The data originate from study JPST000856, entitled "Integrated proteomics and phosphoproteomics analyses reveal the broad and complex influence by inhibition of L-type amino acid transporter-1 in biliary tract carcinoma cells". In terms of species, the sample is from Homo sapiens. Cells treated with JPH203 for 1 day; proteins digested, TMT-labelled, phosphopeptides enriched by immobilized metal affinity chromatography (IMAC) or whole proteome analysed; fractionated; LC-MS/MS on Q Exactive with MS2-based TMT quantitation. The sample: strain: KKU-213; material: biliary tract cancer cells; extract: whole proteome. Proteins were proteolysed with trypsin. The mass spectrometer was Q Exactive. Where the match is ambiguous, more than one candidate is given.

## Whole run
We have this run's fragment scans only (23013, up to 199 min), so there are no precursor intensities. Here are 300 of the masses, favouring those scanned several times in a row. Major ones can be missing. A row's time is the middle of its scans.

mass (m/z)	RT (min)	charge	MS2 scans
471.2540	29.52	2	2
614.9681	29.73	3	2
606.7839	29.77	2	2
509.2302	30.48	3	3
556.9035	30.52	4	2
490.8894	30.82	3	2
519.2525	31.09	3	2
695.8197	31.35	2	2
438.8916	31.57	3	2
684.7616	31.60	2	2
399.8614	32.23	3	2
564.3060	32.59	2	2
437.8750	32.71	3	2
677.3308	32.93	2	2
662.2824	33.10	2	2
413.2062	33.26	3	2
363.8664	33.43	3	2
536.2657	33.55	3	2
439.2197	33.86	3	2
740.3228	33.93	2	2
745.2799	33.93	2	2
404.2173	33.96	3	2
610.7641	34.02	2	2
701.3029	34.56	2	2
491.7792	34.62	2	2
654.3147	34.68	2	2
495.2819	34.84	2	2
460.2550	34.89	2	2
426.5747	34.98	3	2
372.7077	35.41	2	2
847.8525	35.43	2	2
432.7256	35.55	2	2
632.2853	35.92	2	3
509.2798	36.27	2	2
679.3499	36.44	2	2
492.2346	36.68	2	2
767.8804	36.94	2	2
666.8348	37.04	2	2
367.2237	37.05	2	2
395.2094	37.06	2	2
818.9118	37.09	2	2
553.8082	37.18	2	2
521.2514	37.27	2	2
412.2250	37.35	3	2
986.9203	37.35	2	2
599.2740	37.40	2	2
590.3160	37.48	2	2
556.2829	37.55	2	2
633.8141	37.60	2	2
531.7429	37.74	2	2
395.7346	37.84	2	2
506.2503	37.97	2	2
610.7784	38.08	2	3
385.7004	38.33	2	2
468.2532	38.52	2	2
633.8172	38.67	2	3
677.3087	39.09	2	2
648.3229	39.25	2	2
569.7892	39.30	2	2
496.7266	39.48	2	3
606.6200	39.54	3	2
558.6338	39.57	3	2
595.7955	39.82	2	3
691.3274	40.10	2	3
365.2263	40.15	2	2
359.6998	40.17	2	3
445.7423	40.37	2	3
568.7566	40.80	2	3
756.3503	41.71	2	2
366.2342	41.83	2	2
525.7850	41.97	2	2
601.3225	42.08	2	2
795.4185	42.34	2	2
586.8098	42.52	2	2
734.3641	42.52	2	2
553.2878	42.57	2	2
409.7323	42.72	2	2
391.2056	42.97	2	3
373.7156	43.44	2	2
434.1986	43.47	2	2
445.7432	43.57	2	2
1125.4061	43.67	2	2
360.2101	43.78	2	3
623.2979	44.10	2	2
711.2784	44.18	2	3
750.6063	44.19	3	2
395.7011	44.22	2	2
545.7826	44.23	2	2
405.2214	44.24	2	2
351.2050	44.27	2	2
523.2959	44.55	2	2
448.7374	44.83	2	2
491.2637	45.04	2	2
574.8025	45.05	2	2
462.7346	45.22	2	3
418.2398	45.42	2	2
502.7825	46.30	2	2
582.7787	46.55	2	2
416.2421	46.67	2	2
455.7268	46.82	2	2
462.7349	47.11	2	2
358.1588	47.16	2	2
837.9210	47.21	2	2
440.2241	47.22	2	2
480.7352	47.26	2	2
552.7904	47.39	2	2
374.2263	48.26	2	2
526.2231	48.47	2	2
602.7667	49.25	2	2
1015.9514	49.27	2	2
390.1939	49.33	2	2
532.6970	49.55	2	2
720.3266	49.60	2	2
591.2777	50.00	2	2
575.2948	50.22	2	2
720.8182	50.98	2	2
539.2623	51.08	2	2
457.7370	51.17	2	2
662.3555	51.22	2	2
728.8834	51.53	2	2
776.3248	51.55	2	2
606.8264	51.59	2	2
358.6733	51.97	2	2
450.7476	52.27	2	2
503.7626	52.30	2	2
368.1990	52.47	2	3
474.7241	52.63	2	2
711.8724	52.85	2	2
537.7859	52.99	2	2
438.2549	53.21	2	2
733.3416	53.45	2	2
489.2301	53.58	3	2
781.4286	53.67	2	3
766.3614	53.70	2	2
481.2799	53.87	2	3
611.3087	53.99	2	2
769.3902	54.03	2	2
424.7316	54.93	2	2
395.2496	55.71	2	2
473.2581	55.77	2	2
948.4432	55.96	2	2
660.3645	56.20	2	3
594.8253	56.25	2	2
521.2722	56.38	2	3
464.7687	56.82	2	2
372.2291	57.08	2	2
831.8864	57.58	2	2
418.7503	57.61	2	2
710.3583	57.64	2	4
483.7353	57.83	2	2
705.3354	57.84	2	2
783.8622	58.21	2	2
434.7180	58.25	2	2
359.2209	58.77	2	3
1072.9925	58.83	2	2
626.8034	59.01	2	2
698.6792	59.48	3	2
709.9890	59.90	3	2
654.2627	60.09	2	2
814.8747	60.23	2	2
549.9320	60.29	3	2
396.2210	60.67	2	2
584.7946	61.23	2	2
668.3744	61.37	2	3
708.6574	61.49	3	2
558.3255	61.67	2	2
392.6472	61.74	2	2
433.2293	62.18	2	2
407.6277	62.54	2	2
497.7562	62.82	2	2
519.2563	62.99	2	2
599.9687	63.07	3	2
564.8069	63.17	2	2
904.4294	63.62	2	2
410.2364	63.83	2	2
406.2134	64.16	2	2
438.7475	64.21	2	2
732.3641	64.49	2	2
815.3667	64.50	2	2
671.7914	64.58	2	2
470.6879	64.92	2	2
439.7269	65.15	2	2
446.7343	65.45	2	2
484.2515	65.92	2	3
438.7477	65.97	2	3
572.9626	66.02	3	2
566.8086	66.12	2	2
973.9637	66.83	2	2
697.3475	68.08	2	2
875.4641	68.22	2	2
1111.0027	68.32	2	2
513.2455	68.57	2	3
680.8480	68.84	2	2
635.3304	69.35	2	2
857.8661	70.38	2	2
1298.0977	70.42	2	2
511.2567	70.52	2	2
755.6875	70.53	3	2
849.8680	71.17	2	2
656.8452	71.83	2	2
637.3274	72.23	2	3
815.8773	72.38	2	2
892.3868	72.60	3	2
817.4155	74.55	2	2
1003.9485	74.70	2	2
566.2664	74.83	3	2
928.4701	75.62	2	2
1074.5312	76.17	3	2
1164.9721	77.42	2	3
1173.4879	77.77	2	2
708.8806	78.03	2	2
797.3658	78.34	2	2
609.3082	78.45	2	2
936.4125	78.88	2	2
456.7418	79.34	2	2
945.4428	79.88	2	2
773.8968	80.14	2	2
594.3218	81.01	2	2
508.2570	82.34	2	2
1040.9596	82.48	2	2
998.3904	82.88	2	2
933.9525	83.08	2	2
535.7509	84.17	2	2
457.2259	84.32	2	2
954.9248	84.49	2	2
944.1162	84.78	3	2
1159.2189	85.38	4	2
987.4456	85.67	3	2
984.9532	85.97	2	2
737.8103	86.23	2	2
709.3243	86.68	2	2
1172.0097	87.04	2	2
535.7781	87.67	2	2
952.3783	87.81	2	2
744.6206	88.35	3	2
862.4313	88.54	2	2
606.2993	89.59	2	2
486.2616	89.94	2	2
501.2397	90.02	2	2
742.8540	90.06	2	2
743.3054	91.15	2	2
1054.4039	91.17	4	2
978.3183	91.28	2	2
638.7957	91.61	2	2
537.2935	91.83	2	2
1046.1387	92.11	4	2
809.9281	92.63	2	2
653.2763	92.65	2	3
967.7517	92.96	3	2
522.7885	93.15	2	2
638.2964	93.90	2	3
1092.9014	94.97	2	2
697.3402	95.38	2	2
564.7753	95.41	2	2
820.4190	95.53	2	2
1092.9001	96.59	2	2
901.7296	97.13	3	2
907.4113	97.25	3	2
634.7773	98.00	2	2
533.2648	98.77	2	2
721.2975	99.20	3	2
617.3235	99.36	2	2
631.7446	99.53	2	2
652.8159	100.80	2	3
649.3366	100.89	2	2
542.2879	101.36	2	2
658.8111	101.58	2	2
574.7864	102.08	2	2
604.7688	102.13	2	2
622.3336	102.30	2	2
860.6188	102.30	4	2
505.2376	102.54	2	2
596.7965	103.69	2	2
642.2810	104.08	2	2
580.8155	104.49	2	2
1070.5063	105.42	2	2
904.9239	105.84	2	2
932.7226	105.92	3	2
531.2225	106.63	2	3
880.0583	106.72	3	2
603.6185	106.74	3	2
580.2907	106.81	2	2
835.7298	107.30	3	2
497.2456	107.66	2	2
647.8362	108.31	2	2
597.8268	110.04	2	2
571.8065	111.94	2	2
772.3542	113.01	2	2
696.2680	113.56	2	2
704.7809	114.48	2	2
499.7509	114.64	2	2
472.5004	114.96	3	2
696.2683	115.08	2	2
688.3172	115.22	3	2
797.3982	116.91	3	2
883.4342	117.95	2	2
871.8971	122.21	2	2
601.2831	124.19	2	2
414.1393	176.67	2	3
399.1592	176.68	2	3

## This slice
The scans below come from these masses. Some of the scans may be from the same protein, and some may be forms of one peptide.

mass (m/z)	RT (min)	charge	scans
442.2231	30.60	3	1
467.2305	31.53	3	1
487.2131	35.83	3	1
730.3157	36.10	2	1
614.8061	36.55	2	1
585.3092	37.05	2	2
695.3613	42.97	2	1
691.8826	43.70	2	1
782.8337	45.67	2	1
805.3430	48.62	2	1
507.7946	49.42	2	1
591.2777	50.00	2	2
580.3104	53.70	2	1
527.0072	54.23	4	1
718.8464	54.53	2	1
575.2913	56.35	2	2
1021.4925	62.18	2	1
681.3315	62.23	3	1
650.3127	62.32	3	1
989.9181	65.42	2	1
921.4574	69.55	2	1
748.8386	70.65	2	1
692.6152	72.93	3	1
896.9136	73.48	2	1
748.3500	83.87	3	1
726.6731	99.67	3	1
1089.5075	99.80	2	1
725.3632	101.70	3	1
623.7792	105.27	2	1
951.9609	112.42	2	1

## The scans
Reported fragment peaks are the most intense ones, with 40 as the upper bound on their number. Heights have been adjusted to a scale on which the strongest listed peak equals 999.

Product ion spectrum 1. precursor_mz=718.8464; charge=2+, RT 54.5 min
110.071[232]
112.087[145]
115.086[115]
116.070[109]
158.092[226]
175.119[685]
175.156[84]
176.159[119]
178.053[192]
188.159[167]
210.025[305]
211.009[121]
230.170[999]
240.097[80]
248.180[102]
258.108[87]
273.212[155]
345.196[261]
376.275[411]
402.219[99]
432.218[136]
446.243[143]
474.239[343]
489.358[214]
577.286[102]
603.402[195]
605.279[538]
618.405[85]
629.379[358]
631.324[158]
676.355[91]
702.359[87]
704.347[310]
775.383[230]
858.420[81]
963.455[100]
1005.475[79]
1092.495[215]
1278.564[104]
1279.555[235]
Peptide: [TMT6plex]-DEMVATEQER (99%)
Source protein: Sarcoplasmic/endoplasmic reticulum calcium ATPase 2 (ATP2A2, P16615)
Peaks accounted for:
mz,ion
175.119,y1
432.218,y3
963.455,y8
1092.495,y9
345.196,b1
474.239,b2
605.279,b3
704.347,b4
775.383,b5
1005.475,b7
158.092,y1-NH3
858.420,b6-H2O
446.243,a2
577.286,a3
676.355,a4
240.097,internal-EQ-H2O
258.108,internal-EQ
112.087,R-NH3 immonium
230.170,whole tag

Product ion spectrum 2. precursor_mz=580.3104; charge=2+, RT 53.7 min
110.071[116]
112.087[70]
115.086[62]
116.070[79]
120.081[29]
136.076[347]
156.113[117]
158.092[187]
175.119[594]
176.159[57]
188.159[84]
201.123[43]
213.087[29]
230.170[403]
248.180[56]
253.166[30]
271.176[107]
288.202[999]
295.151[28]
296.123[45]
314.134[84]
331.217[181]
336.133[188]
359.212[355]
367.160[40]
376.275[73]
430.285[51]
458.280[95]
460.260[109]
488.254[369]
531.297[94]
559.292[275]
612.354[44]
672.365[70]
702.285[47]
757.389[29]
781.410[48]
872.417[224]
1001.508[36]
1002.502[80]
Peptide: [TMT6plex]-EEAPTDLR (99%)
Source protein: BSD domain-containing protein 1 (BSDC1, Q9NW68)
Peaks accounted for:
mz,ion
175.119,y1
288.202,y2
672.365,y6
359.212,b1
488.254,b2
559.292,b3
757.389,b5
872.417,b6
158.092,y1-NH3
271.176,y2-NH3
331.217,a1
460.260,a2
531.297,a3
296.123,internal-PTD-H2O
314.134,internal-PTD
112.087,R-NH3 immonium
230.170,whole tag

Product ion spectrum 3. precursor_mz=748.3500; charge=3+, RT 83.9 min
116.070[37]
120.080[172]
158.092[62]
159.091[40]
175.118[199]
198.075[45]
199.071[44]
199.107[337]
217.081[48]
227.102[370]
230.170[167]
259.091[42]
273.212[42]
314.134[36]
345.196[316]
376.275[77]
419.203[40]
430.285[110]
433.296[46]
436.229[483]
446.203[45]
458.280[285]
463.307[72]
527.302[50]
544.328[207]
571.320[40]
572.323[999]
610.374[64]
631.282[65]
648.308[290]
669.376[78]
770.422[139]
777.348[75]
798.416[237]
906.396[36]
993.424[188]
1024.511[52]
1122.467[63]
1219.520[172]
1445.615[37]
Peptide: [TMT6plex]-DLNPEPEPESEEPDGGFR (99%)
Source protein: Protein phosphatase 1 regulatory subunit 12C (PPP1R12C, Q9BZL4)
Peaks accounted for:
mz,ion
175.118,y1
436.229,y4
648.308,y6
777.348,y7
906.396,y8
993.424,y9
1122.467,y10
1219.520,y11
1445.615,y13
345.196,b1
458.280,b2
572.323,b3
669.376,b4
798.416,b5
1024.511,b7
158.092,y1-NH3
419.203,y4-NH3
631.282,y6-NH3
430.285,a2
544.328,a3
770.422,a5
199.071,internal-ES-H2O
199.107,internal-PE-CO
217.081,internal-ES
227.102,internal-PE
259.091,internal-EE
314.134,internal-PES
120.080,F immonium
230.170,whole tag

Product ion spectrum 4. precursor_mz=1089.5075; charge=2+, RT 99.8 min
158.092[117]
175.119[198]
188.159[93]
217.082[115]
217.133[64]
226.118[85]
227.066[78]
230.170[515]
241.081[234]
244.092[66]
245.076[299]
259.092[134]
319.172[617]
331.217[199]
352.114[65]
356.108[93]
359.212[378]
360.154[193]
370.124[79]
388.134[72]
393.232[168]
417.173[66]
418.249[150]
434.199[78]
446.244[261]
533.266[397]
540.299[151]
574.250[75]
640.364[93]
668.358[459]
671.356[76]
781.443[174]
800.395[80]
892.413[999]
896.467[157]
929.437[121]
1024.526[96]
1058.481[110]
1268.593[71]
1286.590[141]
Peptide: [TMT6plex]-ESPQEEEIDPFDVDSGR (99%)
Source protein: 18S rRNA aminocarboxypropyltransferase (TSR3, Q9UJK0)
Peaks accounted for:
mz,ion
175.119,y1
319.172,y3
434.199,y4
533.266,y5
892.413,y8
359.212,b1
446.244,b2
671.356,b4
800.395,b5
929.437,b6
1058.481,b7
1286.590,b9
158.092,y1-NH3
417.173,y4-NH3
331.217,a1
418.249,a2
226.118,internal-PQ
241.081,internal-EE-H2O
259.092,internal-EE
360.154,internal-DPF
370.124,internal-EEE-H2O
388.134,internal-EEE
574.250,internal-PFDVD
230.170,whole tag

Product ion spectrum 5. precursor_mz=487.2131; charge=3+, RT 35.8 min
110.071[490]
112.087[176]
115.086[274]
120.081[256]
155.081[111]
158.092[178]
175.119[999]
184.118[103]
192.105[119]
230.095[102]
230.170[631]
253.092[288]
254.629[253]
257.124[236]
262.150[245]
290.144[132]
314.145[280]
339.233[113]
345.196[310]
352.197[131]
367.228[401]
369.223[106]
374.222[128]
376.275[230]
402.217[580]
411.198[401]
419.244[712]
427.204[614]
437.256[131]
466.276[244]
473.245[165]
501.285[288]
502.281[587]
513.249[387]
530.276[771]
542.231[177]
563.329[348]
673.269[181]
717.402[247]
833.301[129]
Peptide: [TMT6plex]-DGQPC[Carbamidomethyl]MDHDR (99%)
Source protein: Leucine--tRNA ligase, cytoplasmic (LARS1, Q9P2J5)
Peaks accounted for:
mz,ion
175.119,y1
290.144,y2
427.204,y3
542.231,y4
673.269,y5
833.301,y6
345.196,b1
402.217,b2
530.276,b3
158.092,y1-NH3
513.249,b3-NH3
374.222,a2
502.281,a3
253.092,internal-DH
110.071,H immonium
112.087,R-NH3 immonium
230.170,whole tag

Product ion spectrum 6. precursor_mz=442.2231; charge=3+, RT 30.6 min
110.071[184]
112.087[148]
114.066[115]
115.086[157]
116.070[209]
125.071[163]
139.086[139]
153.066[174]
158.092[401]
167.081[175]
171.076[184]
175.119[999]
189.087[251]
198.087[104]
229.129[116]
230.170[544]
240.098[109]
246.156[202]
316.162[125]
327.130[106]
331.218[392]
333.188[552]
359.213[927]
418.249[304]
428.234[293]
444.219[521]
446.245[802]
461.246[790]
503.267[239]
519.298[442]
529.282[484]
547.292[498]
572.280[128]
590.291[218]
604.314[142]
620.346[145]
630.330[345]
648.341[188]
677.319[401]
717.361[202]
Peptide: [TMT6plex]-ESTTSEQSAR (99%)
Source protein: ATP synthase F(1) complex subunit gamma, mitochondrial (ATP5F1C, P36542)
Peaks accounted for:
mz,ion
175.119,y1
246.156,y2
333.188,y3
461.246,y4
590.291,y5
677.319,y6
359.213,b1
446.245,b2
547.292,b3
648.341,b4
158.092,y1-NH3
229.129,y2-NH3
316.162,y3-NH3
444.219,y4-NH3
572.280,y5-H2O
428.234,b2-H2O
529.282,b3-H2O
630.330,b4-H2O
717.361,b5-H2O
331.218,a1
418.249,a2
519.298,a3
620.346,a4
171.076,internal-ST-H2O
189.087,internal-ST
112.087,R-NH3 immonium
230.170,whole tag

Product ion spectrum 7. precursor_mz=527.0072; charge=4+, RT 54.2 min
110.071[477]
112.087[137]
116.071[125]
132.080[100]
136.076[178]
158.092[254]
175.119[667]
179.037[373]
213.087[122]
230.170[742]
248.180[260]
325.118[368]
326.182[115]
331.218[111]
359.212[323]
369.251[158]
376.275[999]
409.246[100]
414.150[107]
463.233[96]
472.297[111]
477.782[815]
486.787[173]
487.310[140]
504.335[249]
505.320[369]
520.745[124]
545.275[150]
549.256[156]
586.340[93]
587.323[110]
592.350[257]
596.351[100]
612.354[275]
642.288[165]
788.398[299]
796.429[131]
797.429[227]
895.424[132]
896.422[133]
Peptide: [TMT6plex]-ELNSN[Deamidated]HDGADETSEK[TMT6plex] (50%) / [TMT6plex]-ELN[Deamidated]SNHDGADETSEK[TMT6plex] (45%)
Source protein: Isoform 2 of Protein SET (SET, Q01105-2)
Fragments explained for the first candidate:
mz,ion
376.275,y1
505.320,y2
592.350,y3
359.212,b1
472.297,b2
586.340,b3
788.398,b5
463.233,b6++
520.745,b7++
549.256,b8++
642.288,b10++
487.310,y2-H2O
331.218,a1
110.071,H immonium
230.170,whole tag

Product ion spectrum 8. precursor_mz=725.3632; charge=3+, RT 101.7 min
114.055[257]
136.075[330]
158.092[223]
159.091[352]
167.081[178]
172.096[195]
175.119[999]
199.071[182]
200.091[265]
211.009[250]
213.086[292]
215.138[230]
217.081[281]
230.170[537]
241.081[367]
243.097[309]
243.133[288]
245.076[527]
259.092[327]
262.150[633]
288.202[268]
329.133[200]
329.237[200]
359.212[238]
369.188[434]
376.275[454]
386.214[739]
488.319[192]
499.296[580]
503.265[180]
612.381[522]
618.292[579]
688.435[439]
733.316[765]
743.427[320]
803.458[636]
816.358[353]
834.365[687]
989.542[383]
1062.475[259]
Peptide: [TMT6plex]-ESGN[Deamidated]DTIDEEELILPNR (99%)
Source protein: PHD finger protein 3 (PHF3, Q92576)
Peaks accounted for:
mz,ion
175.119,y1
386.214,y3
499.296,y4
612.381,y5
359.212,b1
503.265,b3
618.292,b4
733.316,b5
834.365,b6
1062.475,b8
158.092,y1-NH3
369.188,y3-NH3
816.358,b6-H2O
199.071,internal-DT-H2O
215.138,internal-TI
217.081,internal-DT
241.081,internal-EE-H2O
243.133,internal-EL
245.076,internal-DE
259.092,internal-EE
230.170,whole tag

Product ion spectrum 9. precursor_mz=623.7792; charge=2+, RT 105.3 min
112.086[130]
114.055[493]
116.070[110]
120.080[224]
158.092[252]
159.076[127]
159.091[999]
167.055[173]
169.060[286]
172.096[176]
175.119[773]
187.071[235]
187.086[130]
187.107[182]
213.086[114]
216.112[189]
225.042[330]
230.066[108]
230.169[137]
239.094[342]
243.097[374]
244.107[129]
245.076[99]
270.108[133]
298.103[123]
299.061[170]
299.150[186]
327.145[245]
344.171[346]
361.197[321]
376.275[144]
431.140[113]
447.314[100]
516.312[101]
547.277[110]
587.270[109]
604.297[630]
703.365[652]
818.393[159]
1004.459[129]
Peptide: [Acetyl]-AEGEDVGWWR (99%)
Source protein: BSD domain-containing protein 1 (BSDC1, Q9NW68)
Peaks accounted for:
mz,ion
175.119,y1
361.197,y2
547.277,y3
604.297,y4
703.365,y5
818.393,y6
1004.459,y8
114.055,b1
243.097,b2
158.092,y1-NH3
344.171,y2-NH3
587.270,y4-NH3
159.076,internal-EG-CO
169.060,internal-EG-H2O
187.071,internal-EG
216.112,internal-GW-CO
244.107,internal-GW
245.076,internal-ED
431.140,internal-EGED
112.086,R-NH3 immonium
159.091,W immonium

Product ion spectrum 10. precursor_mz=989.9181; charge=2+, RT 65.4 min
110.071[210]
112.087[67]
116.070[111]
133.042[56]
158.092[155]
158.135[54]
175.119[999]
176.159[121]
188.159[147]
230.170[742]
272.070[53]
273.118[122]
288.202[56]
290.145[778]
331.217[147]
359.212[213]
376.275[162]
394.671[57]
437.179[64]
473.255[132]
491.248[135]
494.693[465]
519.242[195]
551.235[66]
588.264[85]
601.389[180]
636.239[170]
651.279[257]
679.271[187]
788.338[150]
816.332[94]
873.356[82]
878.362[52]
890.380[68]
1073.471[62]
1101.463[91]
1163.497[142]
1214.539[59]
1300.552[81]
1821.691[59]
Peptide: [TMT6plex]-EC[Carbamidomethyl]C[Carbamidomethyl]HGDLLEC[Carbamidomethyl]ADDR (99%)
Source protein: Albumin (ALB, P02769, Bos taurus), a common contaminant
Peaks accounted for:
mz,ion
175.119,y1
290.145,y2
636.239,y5
878.362,y7
1163.497,y10
1300.552,y11
359.212,b1
519.242,b2
679.271,b3
816.332,b4
873.356,b5
1101.463,b7
551.235,b7++
1214.539,b8
158.092,y1-NH3
273.118,y2-NH3
331.217,a1
491.248,a2
651.279,a3
788.338,a4
1073.471,a7
110.071,H immonium
112.087,R-NH3 immonium
133.042,C(cam) immonium
230.170,whole tag

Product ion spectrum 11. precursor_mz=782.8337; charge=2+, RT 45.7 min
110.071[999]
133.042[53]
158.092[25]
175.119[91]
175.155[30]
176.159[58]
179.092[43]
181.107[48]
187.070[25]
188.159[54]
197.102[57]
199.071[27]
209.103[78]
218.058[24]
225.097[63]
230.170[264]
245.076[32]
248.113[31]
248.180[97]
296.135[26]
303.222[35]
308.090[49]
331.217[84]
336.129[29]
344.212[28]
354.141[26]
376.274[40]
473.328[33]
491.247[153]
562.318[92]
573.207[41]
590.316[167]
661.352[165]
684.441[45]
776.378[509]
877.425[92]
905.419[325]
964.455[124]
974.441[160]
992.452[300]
Peptide: [TMT6plex]-TC[Carbamidomethyl]VADESHAGC[Carbamidomethyl]E (99%)
Source protein: Albumin (ALB, P02769, Bos taurus), a common contaminant
Peaks accounted for:
mz,ion
308.090,y2
573.207,y5
331.217,b1
491.247,b2
590.316,b3
661.352,b4
776.378,b5
905.419,b6
992.452,b7
974.441,b7-H2O
303.222,a1
562.318,a3
877.425,a6
964.455,a7
181.107,internal-HA-CO
187.070,internal-AD
197.102,internal-SH-CO
209.103,internal-HA
218.058,internal-GC[Carbamidomethyl]
225.097,internal-SH
245.076,internal-DE
296.135,internal-SHA
336.129,internal-ESH-H2O
354.141,internal-ESH
110.071,H immonium
133.042,C(cam) immonium
230.170,whole tag

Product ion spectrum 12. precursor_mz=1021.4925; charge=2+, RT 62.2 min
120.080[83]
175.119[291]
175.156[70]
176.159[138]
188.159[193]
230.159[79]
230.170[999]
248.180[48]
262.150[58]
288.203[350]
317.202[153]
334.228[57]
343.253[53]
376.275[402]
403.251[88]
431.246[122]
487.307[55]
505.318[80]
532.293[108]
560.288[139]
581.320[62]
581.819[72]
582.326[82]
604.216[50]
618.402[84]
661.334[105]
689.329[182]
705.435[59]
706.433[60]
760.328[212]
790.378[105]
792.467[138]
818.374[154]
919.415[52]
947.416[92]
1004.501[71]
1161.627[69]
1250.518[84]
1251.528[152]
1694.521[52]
Peptide: [TMT6plex]-SNEEEETSDSSLEK[TMT6plex] (99%)
Source protein: Supervillin (SVIL, O95425)
Peaks accounted for:
mz,ion
376.275,y1
505.318,y2
618.402,y3
705.435,y4
792.467,y5
317.202,b1
431.246,b2
560.288,b3
689.329,b4
818.374,b5
947.416,b6
1250.518,b9
487.307,y2-H2O
403.251,a2
532.293,a3
661.334,a4
790.378,a5
919.415,a6
230.170,whole tag

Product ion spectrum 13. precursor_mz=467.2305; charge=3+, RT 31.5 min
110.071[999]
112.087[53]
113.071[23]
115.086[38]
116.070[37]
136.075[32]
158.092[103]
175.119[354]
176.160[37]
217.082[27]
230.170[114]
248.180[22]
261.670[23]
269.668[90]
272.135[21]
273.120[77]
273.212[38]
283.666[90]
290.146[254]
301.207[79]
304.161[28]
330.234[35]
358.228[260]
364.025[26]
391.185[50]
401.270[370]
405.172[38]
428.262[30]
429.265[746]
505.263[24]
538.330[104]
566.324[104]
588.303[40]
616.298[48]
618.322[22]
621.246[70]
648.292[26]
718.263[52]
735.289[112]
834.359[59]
Peptide: [TMT6plex]-AGAHVNSEDDR (99%)
Source protein: Ankyrin repeat domain-containing protein 50 (ANKRD50, Q9ULJ7)
Peaks accounted for:
mz,ion
175.119,y1
290.146,y2
405.172,y3
621.246,y5
735.289,y6
834.359,y7
301.207,b1
358.228,b2
429.265,b3
566.324,b4
283.666,b4++
158.092,y1-NH3
272.135,y2-H2O
273.120,y2-NH3
718.263,y6-NH3
273.212,a1
330.234,a2
401.270,a3
538.330,a4
217.082,internal-SE
110.071,H immonium
112.087,R-NH3 immonium
230.170,whole tag

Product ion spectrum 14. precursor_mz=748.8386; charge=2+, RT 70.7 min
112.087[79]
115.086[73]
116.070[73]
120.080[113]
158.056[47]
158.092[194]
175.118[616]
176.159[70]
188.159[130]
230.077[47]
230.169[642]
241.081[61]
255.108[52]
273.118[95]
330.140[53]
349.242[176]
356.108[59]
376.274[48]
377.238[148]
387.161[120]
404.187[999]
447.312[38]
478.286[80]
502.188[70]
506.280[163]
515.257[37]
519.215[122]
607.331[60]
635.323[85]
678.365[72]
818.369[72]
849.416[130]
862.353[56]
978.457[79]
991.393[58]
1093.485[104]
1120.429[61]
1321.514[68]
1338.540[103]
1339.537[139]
Peptide: [TMT6plex]-FEEDVEDGGDR (99%)
Source protein: Sodium bicarbonate cotransporter 3 (SLC4A7, Q9Y6M7)
Peaks accounted for:
mz,ion
175.118,y1
404.187,y4
519.215,y5
862.353,y8
991.393,y9
1120.429,y10
377.238,b1
506.280,b2
635.323,b3
849.416,b5
978.457,b6
1093.485,b7
158.092,y1-NH3
273.118,y2-NH3
330.140,y3-NH3
387.161,y4-NH3
502.188,y5-NH3
349.242,a1
478.286,a2
607.331,a3
230.077,internal-DGG
112.087,R-NH3 immonium
120.080,F immonium
230.169,whole tag

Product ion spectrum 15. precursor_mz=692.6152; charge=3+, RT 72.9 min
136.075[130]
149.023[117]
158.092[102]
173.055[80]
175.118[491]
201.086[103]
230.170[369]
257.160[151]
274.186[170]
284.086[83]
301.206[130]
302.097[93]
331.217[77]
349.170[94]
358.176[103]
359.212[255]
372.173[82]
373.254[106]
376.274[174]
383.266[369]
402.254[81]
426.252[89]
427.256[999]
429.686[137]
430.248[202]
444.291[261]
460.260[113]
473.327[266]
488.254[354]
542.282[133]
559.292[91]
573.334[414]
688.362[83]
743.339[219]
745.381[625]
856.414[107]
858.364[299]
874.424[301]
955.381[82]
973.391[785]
Peptide: [TMT6plex]-EEAS[Phospho]DDDMEGDEAVVR (99%)
Source protein: U5 small nuclear ribonucleoprotein 200 kDa helicase (SNRNP200, O75643)
Peaks accounted for:
mz,ion
175.118,y1
274.186,y2
373.254,y3
444.291,y4
573.334,y5
688.362,y6
745.381,y7
874.424,y8
359.212,b1
488.254,b2
559.292,b3
158.092,y1-NH3
257.160,y2-NH3
856.414,y8-H2O
743.339,b5-H3PO4
858.364,b6-H3PO4
973.391,b7-H3PO4
331.217,a1
460.260,a2
173.055,internal-GD
201.086,internal-EA
284.086,internal-EGD-H2O
302.097,internal-EGD
230.170,whole tag

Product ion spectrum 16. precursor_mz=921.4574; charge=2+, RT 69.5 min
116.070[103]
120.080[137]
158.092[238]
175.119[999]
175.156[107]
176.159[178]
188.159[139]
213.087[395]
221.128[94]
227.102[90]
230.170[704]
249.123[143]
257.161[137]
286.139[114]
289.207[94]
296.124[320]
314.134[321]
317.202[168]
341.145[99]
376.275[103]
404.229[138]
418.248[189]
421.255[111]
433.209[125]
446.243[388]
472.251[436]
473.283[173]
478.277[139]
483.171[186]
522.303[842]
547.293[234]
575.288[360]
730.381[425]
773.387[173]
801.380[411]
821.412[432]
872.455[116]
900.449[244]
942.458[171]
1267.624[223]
Peptide: [TMT6plex]-SEEPEVPDQEGLQR (99%)
Source protein: Protein spinster homolog 1 (SPNS1, Q9H2V7)
Peaks accounted for:
mz,ion
175.119,y1
473.283,y4
730.381,y6
942.458,y8
1267.624,y11
317.202,b1
446.243,b2
575.288,b3
801.380,b5
900.449,b6
158.092,y1-NH3
289.207,a1
418.248,a2
547.293,a3
773.387,a5
872.455,a6
213.087,internal-PD
227.102,internal-EP
341.145,internal-PDQ
230.170,whole tag

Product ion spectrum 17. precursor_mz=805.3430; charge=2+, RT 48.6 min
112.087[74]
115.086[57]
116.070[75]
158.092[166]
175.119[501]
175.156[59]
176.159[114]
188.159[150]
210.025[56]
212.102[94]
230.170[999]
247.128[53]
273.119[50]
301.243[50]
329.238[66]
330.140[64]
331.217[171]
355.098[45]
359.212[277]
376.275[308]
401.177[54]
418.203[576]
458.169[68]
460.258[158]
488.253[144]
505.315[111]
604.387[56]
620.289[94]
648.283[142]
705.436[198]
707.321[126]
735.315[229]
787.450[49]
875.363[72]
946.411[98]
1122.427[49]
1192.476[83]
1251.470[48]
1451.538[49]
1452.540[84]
Peptide: [TMT6plex]-EEC[Carbamidomethyl]SPNMDAGDR (99%)
Source protein: Ras-related protein Rab-20 (RAB20, Q9NX57)
Peaks accounted for:
mz,ion
175.119,y1
418.203,y4
875.363,y8
1122.427,y10
1251.470,y11
359.212,b1
488.253,b2
648.283,b3
735.315,b4
946.411,b6
1192.476,b8
158.092,y1-NH3
273.119,y2-NH3
330.140,y3-NH3
401.177,y4-NH3
331.217,a1
460.258,a2
620.289,a3
707.321,a4
212.102,internal-PN
458.169,internal-PNMD
112.087,R-NH3 immonium
230.170,whole tag

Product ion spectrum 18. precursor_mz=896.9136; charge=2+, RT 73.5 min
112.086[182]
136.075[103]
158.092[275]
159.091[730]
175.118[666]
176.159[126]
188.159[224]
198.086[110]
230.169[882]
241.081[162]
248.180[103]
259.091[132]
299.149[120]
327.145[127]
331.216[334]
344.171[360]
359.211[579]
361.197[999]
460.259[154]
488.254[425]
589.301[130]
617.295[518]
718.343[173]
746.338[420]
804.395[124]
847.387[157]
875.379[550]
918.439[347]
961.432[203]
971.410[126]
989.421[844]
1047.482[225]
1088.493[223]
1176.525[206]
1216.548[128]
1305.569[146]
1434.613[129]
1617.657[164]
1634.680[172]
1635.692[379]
Peptide: [TMT6plex]-EEEEENVQSEWR (99%)
Source protein: Supervillin (SVIL, O95425)
Peaks accounted for:
mz,ion
175.118,y1
361.197,y2
804.395,y6
918.439,y7
1047.482,y8
1176.525,y9
1305.569,y10
1434.613,y11
359.211,b1
488.254,b2
617.295,b3
746.338,b4
875.379,b5
989.421,b6
1088.493,b7
1216.548,b8
158.092,y1-NH3
344.171,y2-NH3
971.410,b6-H2O
331.216,a1
460.259,a2
589.301,a3
718.343,a4
847.387,a5
961.432,a6
241.081,internal-EE-H2O
259.091,internal-EE
112.086,R-NH3 immonium
159.091,W immonium
230.169,whole tag

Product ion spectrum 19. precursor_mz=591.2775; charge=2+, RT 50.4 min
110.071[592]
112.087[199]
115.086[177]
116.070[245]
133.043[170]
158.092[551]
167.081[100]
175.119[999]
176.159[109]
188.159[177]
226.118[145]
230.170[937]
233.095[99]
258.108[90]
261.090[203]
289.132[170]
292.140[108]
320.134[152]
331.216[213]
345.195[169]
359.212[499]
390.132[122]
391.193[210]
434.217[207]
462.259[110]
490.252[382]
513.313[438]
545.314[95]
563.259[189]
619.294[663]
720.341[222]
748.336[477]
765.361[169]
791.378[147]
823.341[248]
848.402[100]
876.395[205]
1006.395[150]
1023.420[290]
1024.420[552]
Peptide: [TMT6plex]-EMEEQMR (99%)
Source protein: Splicing factor, proline- and glutamine-rich (SFPQ, P23246)
Peaks accounted for:
mz,ion
175.119,y1
434.217,y3
563.259,y4
823.341,y6
359.212,b1
490.252,b2
619.294,b3
748.336,b4
876.395,b5
158.092,y1-NH3
289.132,y2-NH3
331.216,a1
462.259,a2
720.341,a4
848.402,a5
233.095,internal-ME-CO
258.108,internal-EQ
261.090,internal-ME
390.132,internal-MEE
112.087,R-NH3 immonium
230.170,whole tag

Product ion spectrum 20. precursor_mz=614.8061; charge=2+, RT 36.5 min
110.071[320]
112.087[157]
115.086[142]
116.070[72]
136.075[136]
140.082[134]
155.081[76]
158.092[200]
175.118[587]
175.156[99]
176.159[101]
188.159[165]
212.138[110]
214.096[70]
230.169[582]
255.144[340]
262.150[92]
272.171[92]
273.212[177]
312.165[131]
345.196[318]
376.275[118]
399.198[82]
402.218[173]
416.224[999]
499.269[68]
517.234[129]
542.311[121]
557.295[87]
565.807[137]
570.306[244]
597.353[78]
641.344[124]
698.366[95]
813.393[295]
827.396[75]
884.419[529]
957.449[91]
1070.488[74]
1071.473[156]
Peptide: [TMT6plex]-DGPAAGDSGPR (90%)
Source protein: Cytoplasmic tRNA 2-thiolation protein 2 (CTU2, Q2VPK5)
Peaks accounted for:
mz,ion
175.118,y1
272.171,y2
416.224,y4
827.396,y9
884.419,y10
345.196,b1
402.218,b2
499.269,b3
570.306,b4
641.344,b5
698.366,b6
813.393,b7
957.449,b9
158.092,y1-NH3
255.144,y2-NH3
312.165,y3-NH3
399.198,y4-NH3
542.311,a4
155.081,internal-GP
112.087,R-NH3 immonium
230.169,whole tag

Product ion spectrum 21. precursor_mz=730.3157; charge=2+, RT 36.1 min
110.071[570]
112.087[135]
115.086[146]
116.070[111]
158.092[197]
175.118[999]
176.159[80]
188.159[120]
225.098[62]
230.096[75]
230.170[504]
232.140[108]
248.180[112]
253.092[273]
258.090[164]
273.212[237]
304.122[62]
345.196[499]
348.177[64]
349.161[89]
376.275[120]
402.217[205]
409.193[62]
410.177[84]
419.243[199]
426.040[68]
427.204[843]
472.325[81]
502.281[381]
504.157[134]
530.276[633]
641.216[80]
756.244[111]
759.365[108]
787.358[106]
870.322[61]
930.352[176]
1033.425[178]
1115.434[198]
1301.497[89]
The same neutral mass as scan 5, in a different charge state and at about the same time. Recurring here: that scan's b1, b2, b3, y1 and y3.
Peptide: [TMT6plex]-DGQPC[Carbamidomethyl]MDHDR (99%)
Source protein: Leucine--tRNA ligase, cytoplasmic (LARS1, Q9P2J5)
Peaks accounted for:
mz,ion
175.118,y1
427.204,y3
930.352,y7
1115.434,y9
345.196,b1
402.217,b2
530.276,b3
787.358,b5
1033.425,b7
158.092,y1-NH3
409.193,y3-H2O
410.177,y3-NH3
502.281,a3
759.365,a5
225.098,internal-DH-CO
230.096,internal-PC[Carbamidomethyl]-CO
253.092,internal-DH
258.090,internal-PC[Carbamidomethyl]
504.157,internal-PC[Carbamidomethyl]MD
641.216,internal-PC[Carbamidomethyl]MDH
756.244,internal-PC[Carbamidomethyl]MDHD
110.071,H immonium
112.087,R-NH3 immonium
230.170,whole tag

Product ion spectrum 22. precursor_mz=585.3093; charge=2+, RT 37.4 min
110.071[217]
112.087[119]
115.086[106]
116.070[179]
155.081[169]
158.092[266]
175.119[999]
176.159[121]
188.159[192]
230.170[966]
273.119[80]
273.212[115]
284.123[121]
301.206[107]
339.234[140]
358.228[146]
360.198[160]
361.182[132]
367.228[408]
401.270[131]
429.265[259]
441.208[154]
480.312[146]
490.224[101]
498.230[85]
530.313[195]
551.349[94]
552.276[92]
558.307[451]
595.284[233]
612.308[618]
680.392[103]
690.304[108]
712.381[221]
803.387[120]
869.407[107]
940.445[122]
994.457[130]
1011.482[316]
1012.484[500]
Peptide: [TMT6plex]-AGAEPGPGER (99%)
Source protein: Protein phosphatase 1 regulatory subunit 12C (PPP1R12C, Q9BZL4)
Peaks accounted for:
mz,ion
175.119,y1
361.182,y3
612.308,y6
869.407,y9
301.206,b1
358.228,b2
429.265,b3
558.307,b4
712.381,b6
158.092,y1-NH3
441.208,y4-NH3
498.230,y5-NH3
595.284,y6-NH3
273.212,a1
401.270,a3
530.313,a4
155.081,internal-PG
284.123,internal-EPG
112.087,R-NH3 immonium
230.170,whole tag

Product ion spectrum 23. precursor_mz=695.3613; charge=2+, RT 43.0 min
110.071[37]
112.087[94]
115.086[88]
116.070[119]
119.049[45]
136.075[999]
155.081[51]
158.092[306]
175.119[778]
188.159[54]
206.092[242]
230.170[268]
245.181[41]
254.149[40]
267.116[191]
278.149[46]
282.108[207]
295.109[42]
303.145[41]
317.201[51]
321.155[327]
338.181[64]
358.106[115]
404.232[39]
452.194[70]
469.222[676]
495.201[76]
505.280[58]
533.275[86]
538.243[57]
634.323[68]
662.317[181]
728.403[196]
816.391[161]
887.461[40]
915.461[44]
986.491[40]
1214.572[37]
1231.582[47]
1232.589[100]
Peptide: [TMT6plex]-SSEEPGVATQR (99%)
Source protein: Pleckstrin homology-like domain family B member 1 (PHLDB1, Q86UU1)
Peaks accounted for:
mz,ion
175.119,y1
728.403,y7
317.201,b1
404.232,b2
533.275,b3
662.317,b4
816.391,b6
915.461,b7
986.491,b8
158.092,y1-NH3
505.280,a3
634.323,a4
887.461,a7
254.149,internal-PGV
112.087,R-NH3 immonium
230.170,whole tag

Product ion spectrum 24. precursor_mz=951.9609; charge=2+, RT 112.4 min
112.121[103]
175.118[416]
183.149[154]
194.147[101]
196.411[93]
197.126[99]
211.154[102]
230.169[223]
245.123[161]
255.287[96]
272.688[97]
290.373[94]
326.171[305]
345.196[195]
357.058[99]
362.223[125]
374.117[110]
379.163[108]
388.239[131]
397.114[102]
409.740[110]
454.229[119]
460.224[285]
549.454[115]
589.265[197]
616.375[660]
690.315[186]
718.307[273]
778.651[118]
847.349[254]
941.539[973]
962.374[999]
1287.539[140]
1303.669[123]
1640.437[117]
Peptide: [TMT6plex]-DDEEEDPLDQLISR (99%)
Source protein: Cytochrome c oxidase assembly factor 4 homolog, mitochondrial (COA4, Q9NYJ1)
Peaks accounted for:
mz,ion
175.118,y1
616.375,y5
941.539,y8
345.196,b1
460.224,b2
589.265,b3
718.307,b4
847.349,b5
962.374,b6
1287.539,b9
245.123,y2-NH3
690.315,a4
326.171,internal-DPL
374.117,internal-DEE
454.229,internal-PLDQ
230.169,whole tag

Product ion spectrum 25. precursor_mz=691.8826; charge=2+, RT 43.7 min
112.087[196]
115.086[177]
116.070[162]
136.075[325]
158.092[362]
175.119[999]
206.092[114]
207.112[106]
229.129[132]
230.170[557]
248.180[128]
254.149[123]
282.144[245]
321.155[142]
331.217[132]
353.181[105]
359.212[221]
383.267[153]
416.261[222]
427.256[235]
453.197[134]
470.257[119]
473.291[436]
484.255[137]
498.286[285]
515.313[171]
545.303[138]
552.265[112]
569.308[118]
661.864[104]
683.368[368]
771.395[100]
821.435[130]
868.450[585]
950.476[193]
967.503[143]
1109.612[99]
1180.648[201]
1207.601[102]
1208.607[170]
Peptide: [TMT6plex]-ERPPEEVAAR (99%)
Source protein: MICOS complex subunit MIC60 (IMMT, Q16891)
Peaks accounted for:
mz,ion
175.119,y1
416.261,y4
545.303,y5
771.395,y7
868.450,y8
359.212,b1
515.313,b2
967.503,b6
484.255,b6++
569.308,b8++
158.092,y1-NH3
229.129,y2-NH3
498.286,b2-NH3
821.435,b5-NH3
950.476,b6-NH3
331.217,a1
683.368,parent-NH3++
453.197,internal-PPEE
552.265,internal-PPEEV
112.087,R-NH3 immonium
230.170,whole tag

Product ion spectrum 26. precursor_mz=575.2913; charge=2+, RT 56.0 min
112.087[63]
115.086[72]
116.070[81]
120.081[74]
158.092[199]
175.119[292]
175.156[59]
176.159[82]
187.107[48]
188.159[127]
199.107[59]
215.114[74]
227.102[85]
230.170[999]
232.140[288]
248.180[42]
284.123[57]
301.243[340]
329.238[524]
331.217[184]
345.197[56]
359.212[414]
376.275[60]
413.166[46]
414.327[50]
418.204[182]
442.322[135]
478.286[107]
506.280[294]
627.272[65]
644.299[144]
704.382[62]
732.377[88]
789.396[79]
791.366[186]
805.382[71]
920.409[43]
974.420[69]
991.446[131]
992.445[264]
Peptide: [TMT6plex]-EFPEGEGR (99%)
Source protein: Interferon-induced, double-stranded RNA-activated protein kinase (EIF2AK2, P19525)
Peaks accounted for:
mz,ion
175.119,y1
232.140,y2
418.204,y4
644.299,y6
791.366,y7
359.212,b1
506.280,b2
732.377,b4
789.396,b5
158.092,y1-NH3
215.114,y2-NH3
627.272,y6-NH3
331.217,a1
478.286,a2
704.382,a4
199.107,internal-PE-CO
227.102,internal-PE
284.123,internal-PEG
413.166,internal-PEGE
112.087,R-NH3 immonium
120.081,F immonium
230.170,whole tag

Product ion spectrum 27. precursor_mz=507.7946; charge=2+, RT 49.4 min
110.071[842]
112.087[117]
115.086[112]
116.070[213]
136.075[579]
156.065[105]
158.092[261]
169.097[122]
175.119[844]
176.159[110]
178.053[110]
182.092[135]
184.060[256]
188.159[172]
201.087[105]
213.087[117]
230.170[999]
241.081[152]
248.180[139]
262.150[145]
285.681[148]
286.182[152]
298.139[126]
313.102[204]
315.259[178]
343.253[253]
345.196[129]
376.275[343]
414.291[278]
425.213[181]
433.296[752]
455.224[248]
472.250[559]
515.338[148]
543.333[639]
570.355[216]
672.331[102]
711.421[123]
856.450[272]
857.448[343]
Peptide: [TMT6plex]-LAEPAER (99%)
Source protein: La-related protein 4B (LARP4B, Q92615) (or a close relative)
Peaks accounted for:
mz,ion
175.119,y1
472.250,y4
672.331,y6
343.253,b1
414.291,b2
543.333,b3
711.421,b5
158.092,y1-NH3
455.224,y4-NH3
315.259,a1
515.338,a3
298.139,internal-AEP
112.087,R-NH3 immonium
230.170,whole tag

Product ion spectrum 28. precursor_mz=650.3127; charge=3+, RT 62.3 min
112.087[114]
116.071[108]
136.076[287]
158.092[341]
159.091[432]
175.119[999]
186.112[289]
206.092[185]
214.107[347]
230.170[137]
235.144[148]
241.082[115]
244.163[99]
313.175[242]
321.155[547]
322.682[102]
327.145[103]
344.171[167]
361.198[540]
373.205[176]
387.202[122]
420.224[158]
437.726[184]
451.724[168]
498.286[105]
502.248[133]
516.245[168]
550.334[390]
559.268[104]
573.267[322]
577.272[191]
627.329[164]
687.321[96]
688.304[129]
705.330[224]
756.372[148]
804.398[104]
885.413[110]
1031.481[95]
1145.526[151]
Relative to scan 18, this peptide measures about 156.10 Da heavier. Recurring here: that scan's y1, y2 and y6. Shifted by that mass: scan 18's b5 to 1031.481 (b6 here), b6 to 1145.526 (b7 here).
Peptide: [TMT6plex]-REEEEENVQSEWR (99%)
Source protein: Supervillin (SVIL, O95425)
Peaks accounted for:
mz,ion
175.119,y1
361.198,y2
577.272,y4
705.330,y5
804.398,y6
322.682,b3++
387.202,b4++
451.724,b5++
1031.481,b6
516.245,b6++
1145.526,b7
573.267,b7++
158.092,y1-NH3
344.171,y2-NH3
687.321,y5-H2O
688.304,y5-NH3
498.286,b2-NH3
627.329,b3-NH3
756.372,b4-NH3
885.413,b5-NH3
112.087,R-NH3 immonium
159.091,W immonium
230.170,whole tag

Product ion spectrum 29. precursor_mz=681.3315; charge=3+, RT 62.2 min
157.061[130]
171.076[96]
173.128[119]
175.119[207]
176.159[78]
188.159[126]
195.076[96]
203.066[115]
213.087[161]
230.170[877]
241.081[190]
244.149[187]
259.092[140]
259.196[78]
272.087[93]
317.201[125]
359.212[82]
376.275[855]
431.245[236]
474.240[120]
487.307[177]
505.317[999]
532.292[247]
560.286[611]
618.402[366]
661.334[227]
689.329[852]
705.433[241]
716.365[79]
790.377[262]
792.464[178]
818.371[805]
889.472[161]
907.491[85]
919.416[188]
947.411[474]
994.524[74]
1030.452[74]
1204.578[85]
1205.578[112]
The same neutral mass as scan 12, in a different charge state and at about the same time. Recurring here: that scan's b4, b5, b6, y1, y2, y3, y4 and y5.
Peptide: [TMT6plex]-SNEEEETSDSSLEK[TMT6plex] (99%)
Source protein: Supervillin (SVIL, O95425)
Peaks accounted for:
mz,ion
376.275,y1
505.317,y2
618.402,y3
705.433,y4
792.464,y5
907.491,y6
994.524,y7
317.201,b1
431.245,b2
560.286,b3
689.329,b4
818.371,b5
947.411,b6
487.307,y2-H2O
1030.452,b7-H2O
532.292,a3
661.334,a4
790.377,a5
919.416,a6
203.066,internal-SD
241.081,internal-EE-H2O
259.092,internal-EE
230.170,whole tag

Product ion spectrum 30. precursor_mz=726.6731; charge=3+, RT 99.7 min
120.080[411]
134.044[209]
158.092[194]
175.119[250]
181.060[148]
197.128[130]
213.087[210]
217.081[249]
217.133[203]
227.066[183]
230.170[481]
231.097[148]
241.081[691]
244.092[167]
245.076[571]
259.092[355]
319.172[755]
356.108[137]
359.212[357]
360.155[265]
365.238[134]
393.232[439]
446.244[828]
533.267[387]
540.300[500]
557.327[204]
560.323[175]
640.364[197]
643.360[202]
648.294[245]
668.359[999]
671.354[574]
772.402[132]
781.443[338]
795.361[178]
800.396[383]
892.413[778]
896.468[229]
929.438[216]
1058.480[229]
The same neutral mass as scan 4, in a different charge state and at about the same time. The peaks in common include that scan's b4, b5, b6, b7, y1, y3, y5 and y8.
Peptide: [TMT6plex]-ESPQEEEIDPFDVDSGR (99%)
Source protein: 18S rRNA aminocarboxypropyltransferase (TSR3, Q9UJK0)
Peaks accounted for:
mz,ion
175.119,y1
319.172,y3
533.267,y5
648.294,y6
795.361,y7
892.413,y8
359.212,b1
446.244,b2
671.354,b4
800.396,b5
929.438,b6
1058.480,b7
158.092,y1-NH3
643.360,a4
772.402,a5
213.087,internal-DP
231.097,internal-EE-CO
241.081,internal-EE-H2O
259.092,internal-EE
360.155,internal-DPF
120.080,F immonium
230.170,whole tag

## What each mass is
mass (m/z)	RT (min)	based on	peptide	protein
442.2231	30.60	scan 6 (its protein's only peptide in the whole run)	[TMT6plex]-ESTTSEQSAR	ATP5F1C (rests on one peptide)
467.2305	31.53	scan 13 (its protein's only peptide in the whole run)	[TMT6plex]-AGAHVNSEDDR	ANKRD50 (rests on one peptide)
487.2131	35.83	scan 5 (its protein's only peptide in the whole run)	[TMT6plex]-DGQPC[Carbamidomethyl]MDHDR	LARS1 (rests on one peptide)
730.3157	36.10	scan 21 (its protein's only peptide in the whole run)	[TMT6plex]-DGQPC[Carbamidomethyl]MDHDR	LARS1 (rests on one peptide)
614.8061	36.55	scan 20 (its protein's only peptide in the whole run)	[TMT6plex]-DGPAAGDSGPR	CTU2 (rests on one peptide)
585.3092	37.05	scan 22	[TMT6plex]-AGAEPGPGER	PPP1R12C
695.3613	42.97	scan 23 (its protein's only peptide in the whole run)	[TMT6plex]-SSEEPGVATQR	PHLDB1 (rests on one peptide)
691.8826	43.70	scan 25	[TMT6plex]-ERPPEEVAAR	IMMT
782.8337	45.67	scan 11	[TMT6plex]-TC[Carbamidomethyl]VADESHAGC[Carbamidomethyl]E	ALB of Bos taurus, a contaminant
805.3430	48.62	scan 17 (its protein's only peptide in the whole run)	[TMT6plex]-EEC[Carbamidomethyl]SPNMDAGDR	RAB20 (rests on one peptide)
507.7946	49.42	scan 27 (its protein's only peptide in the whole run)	[TMT6plex]-LAEPAER	LARP4B (or a close relative) (rests on one peptide)
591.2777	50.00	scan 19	[TMT6plex]-EMEEQMR	SFPQ
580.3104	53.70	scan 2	[TMT6plex]-EEAPTDLR	BSDC1
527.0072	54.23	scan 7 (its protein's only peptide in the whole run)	[TMT6plex]-ELNSN[Deamidated]HDGADETSEK[TMT6plex] (site uncertain)	SET (rests on one peptide)
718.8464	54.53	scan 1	[TMT6plex]-DEMVATEQER	ATP2A2
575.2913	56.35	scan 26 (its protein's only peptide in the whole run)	[TMT6plex]-EFPEGEGR	EIF2AK2 (rests on one peptide)
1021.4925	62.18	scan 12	[TMT6plex]-SNEEEETSDSSLEK[TMT6plex]	SVIL
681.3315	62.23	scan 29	[TMT6plex]-SNEEEETSDSSLEK[TMT6plex]	SVIL
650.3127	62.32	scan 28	[TMT6plex]-REEEEENVQSEWR	SVIL
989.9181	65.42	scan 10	[TMT6plex]-EC[Carbamidomethyl]C[Carbamidomethyl]HGDLLEC[Carbamidomethyl]ADDR	ALB of Bos taurus, a contaminant
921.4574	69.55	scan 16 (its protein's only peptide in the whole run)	[TMT6plex]-SEEPEVPDQEGLQR	SPNS1 (rests on one peptide)
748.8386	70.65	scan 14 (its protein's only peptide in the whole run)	[TMT6plex]-FEEDVEDGGDR	SLC4A7 (rests on one peptide)
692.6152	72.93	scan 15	[TMT6plex]-EEAS[Phospho]DDDMEGDEAVVR	SNRNP200
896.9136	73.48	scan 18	[TMT6plex]-EEEEENVQSEWR	SVIL
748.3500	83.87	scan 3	[TMT6plex]-DLNPEPEPESEEPDGGFR	PPP1R12C
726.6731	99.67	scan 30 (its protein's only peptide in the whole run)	[TMT6plex]-ESPQEEEIDPFDVDSGR	TSR3 (rests on one peptide)
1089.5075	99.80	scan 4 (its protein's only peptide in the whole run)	[TMT6plex]-ESPQEEEIDPFDVDSGR	TSR3 (rests on one peptide)
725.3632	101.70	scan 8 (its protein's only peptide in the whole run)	[TMT6plex]-ESGN[Deamidated]DTIDEEELILPNR	PHF3 (rests on one peptide)
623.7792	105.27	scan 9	[Acetyl]-AEGEDVGWWR	BSDC1
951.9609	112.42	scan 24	[TMT6plex]-DDEEEDPLDQLISR	COA4

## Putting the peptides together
- Scans 2 and 9: 2 peptides of BSD domain-containing protein 1 (BSDC1, Q9NW68). These scans cover residues 2-11 and 359-366 of its 430 residues.
- Scans 3 and 22: 2 peptides of Protein phosphatase 1 regulatory subunit 12C (PPP1R12C, Q9BZL4). These scans cover residues 33-42 and 667-684 of its 782 residues.
- Scans 10 and 11: 2 peptides of Albumin (ALB, P02769, Bos taurus), a common contaminant. These scans cover residues 76-87 and 267-280 of its 607 residues.
- Scans 12, 18, 28 and 29: 3 peptides of Supervillin (SVIL, O95425). These scans cover residues 56-69 and 1870-1882 of its 2214 residues.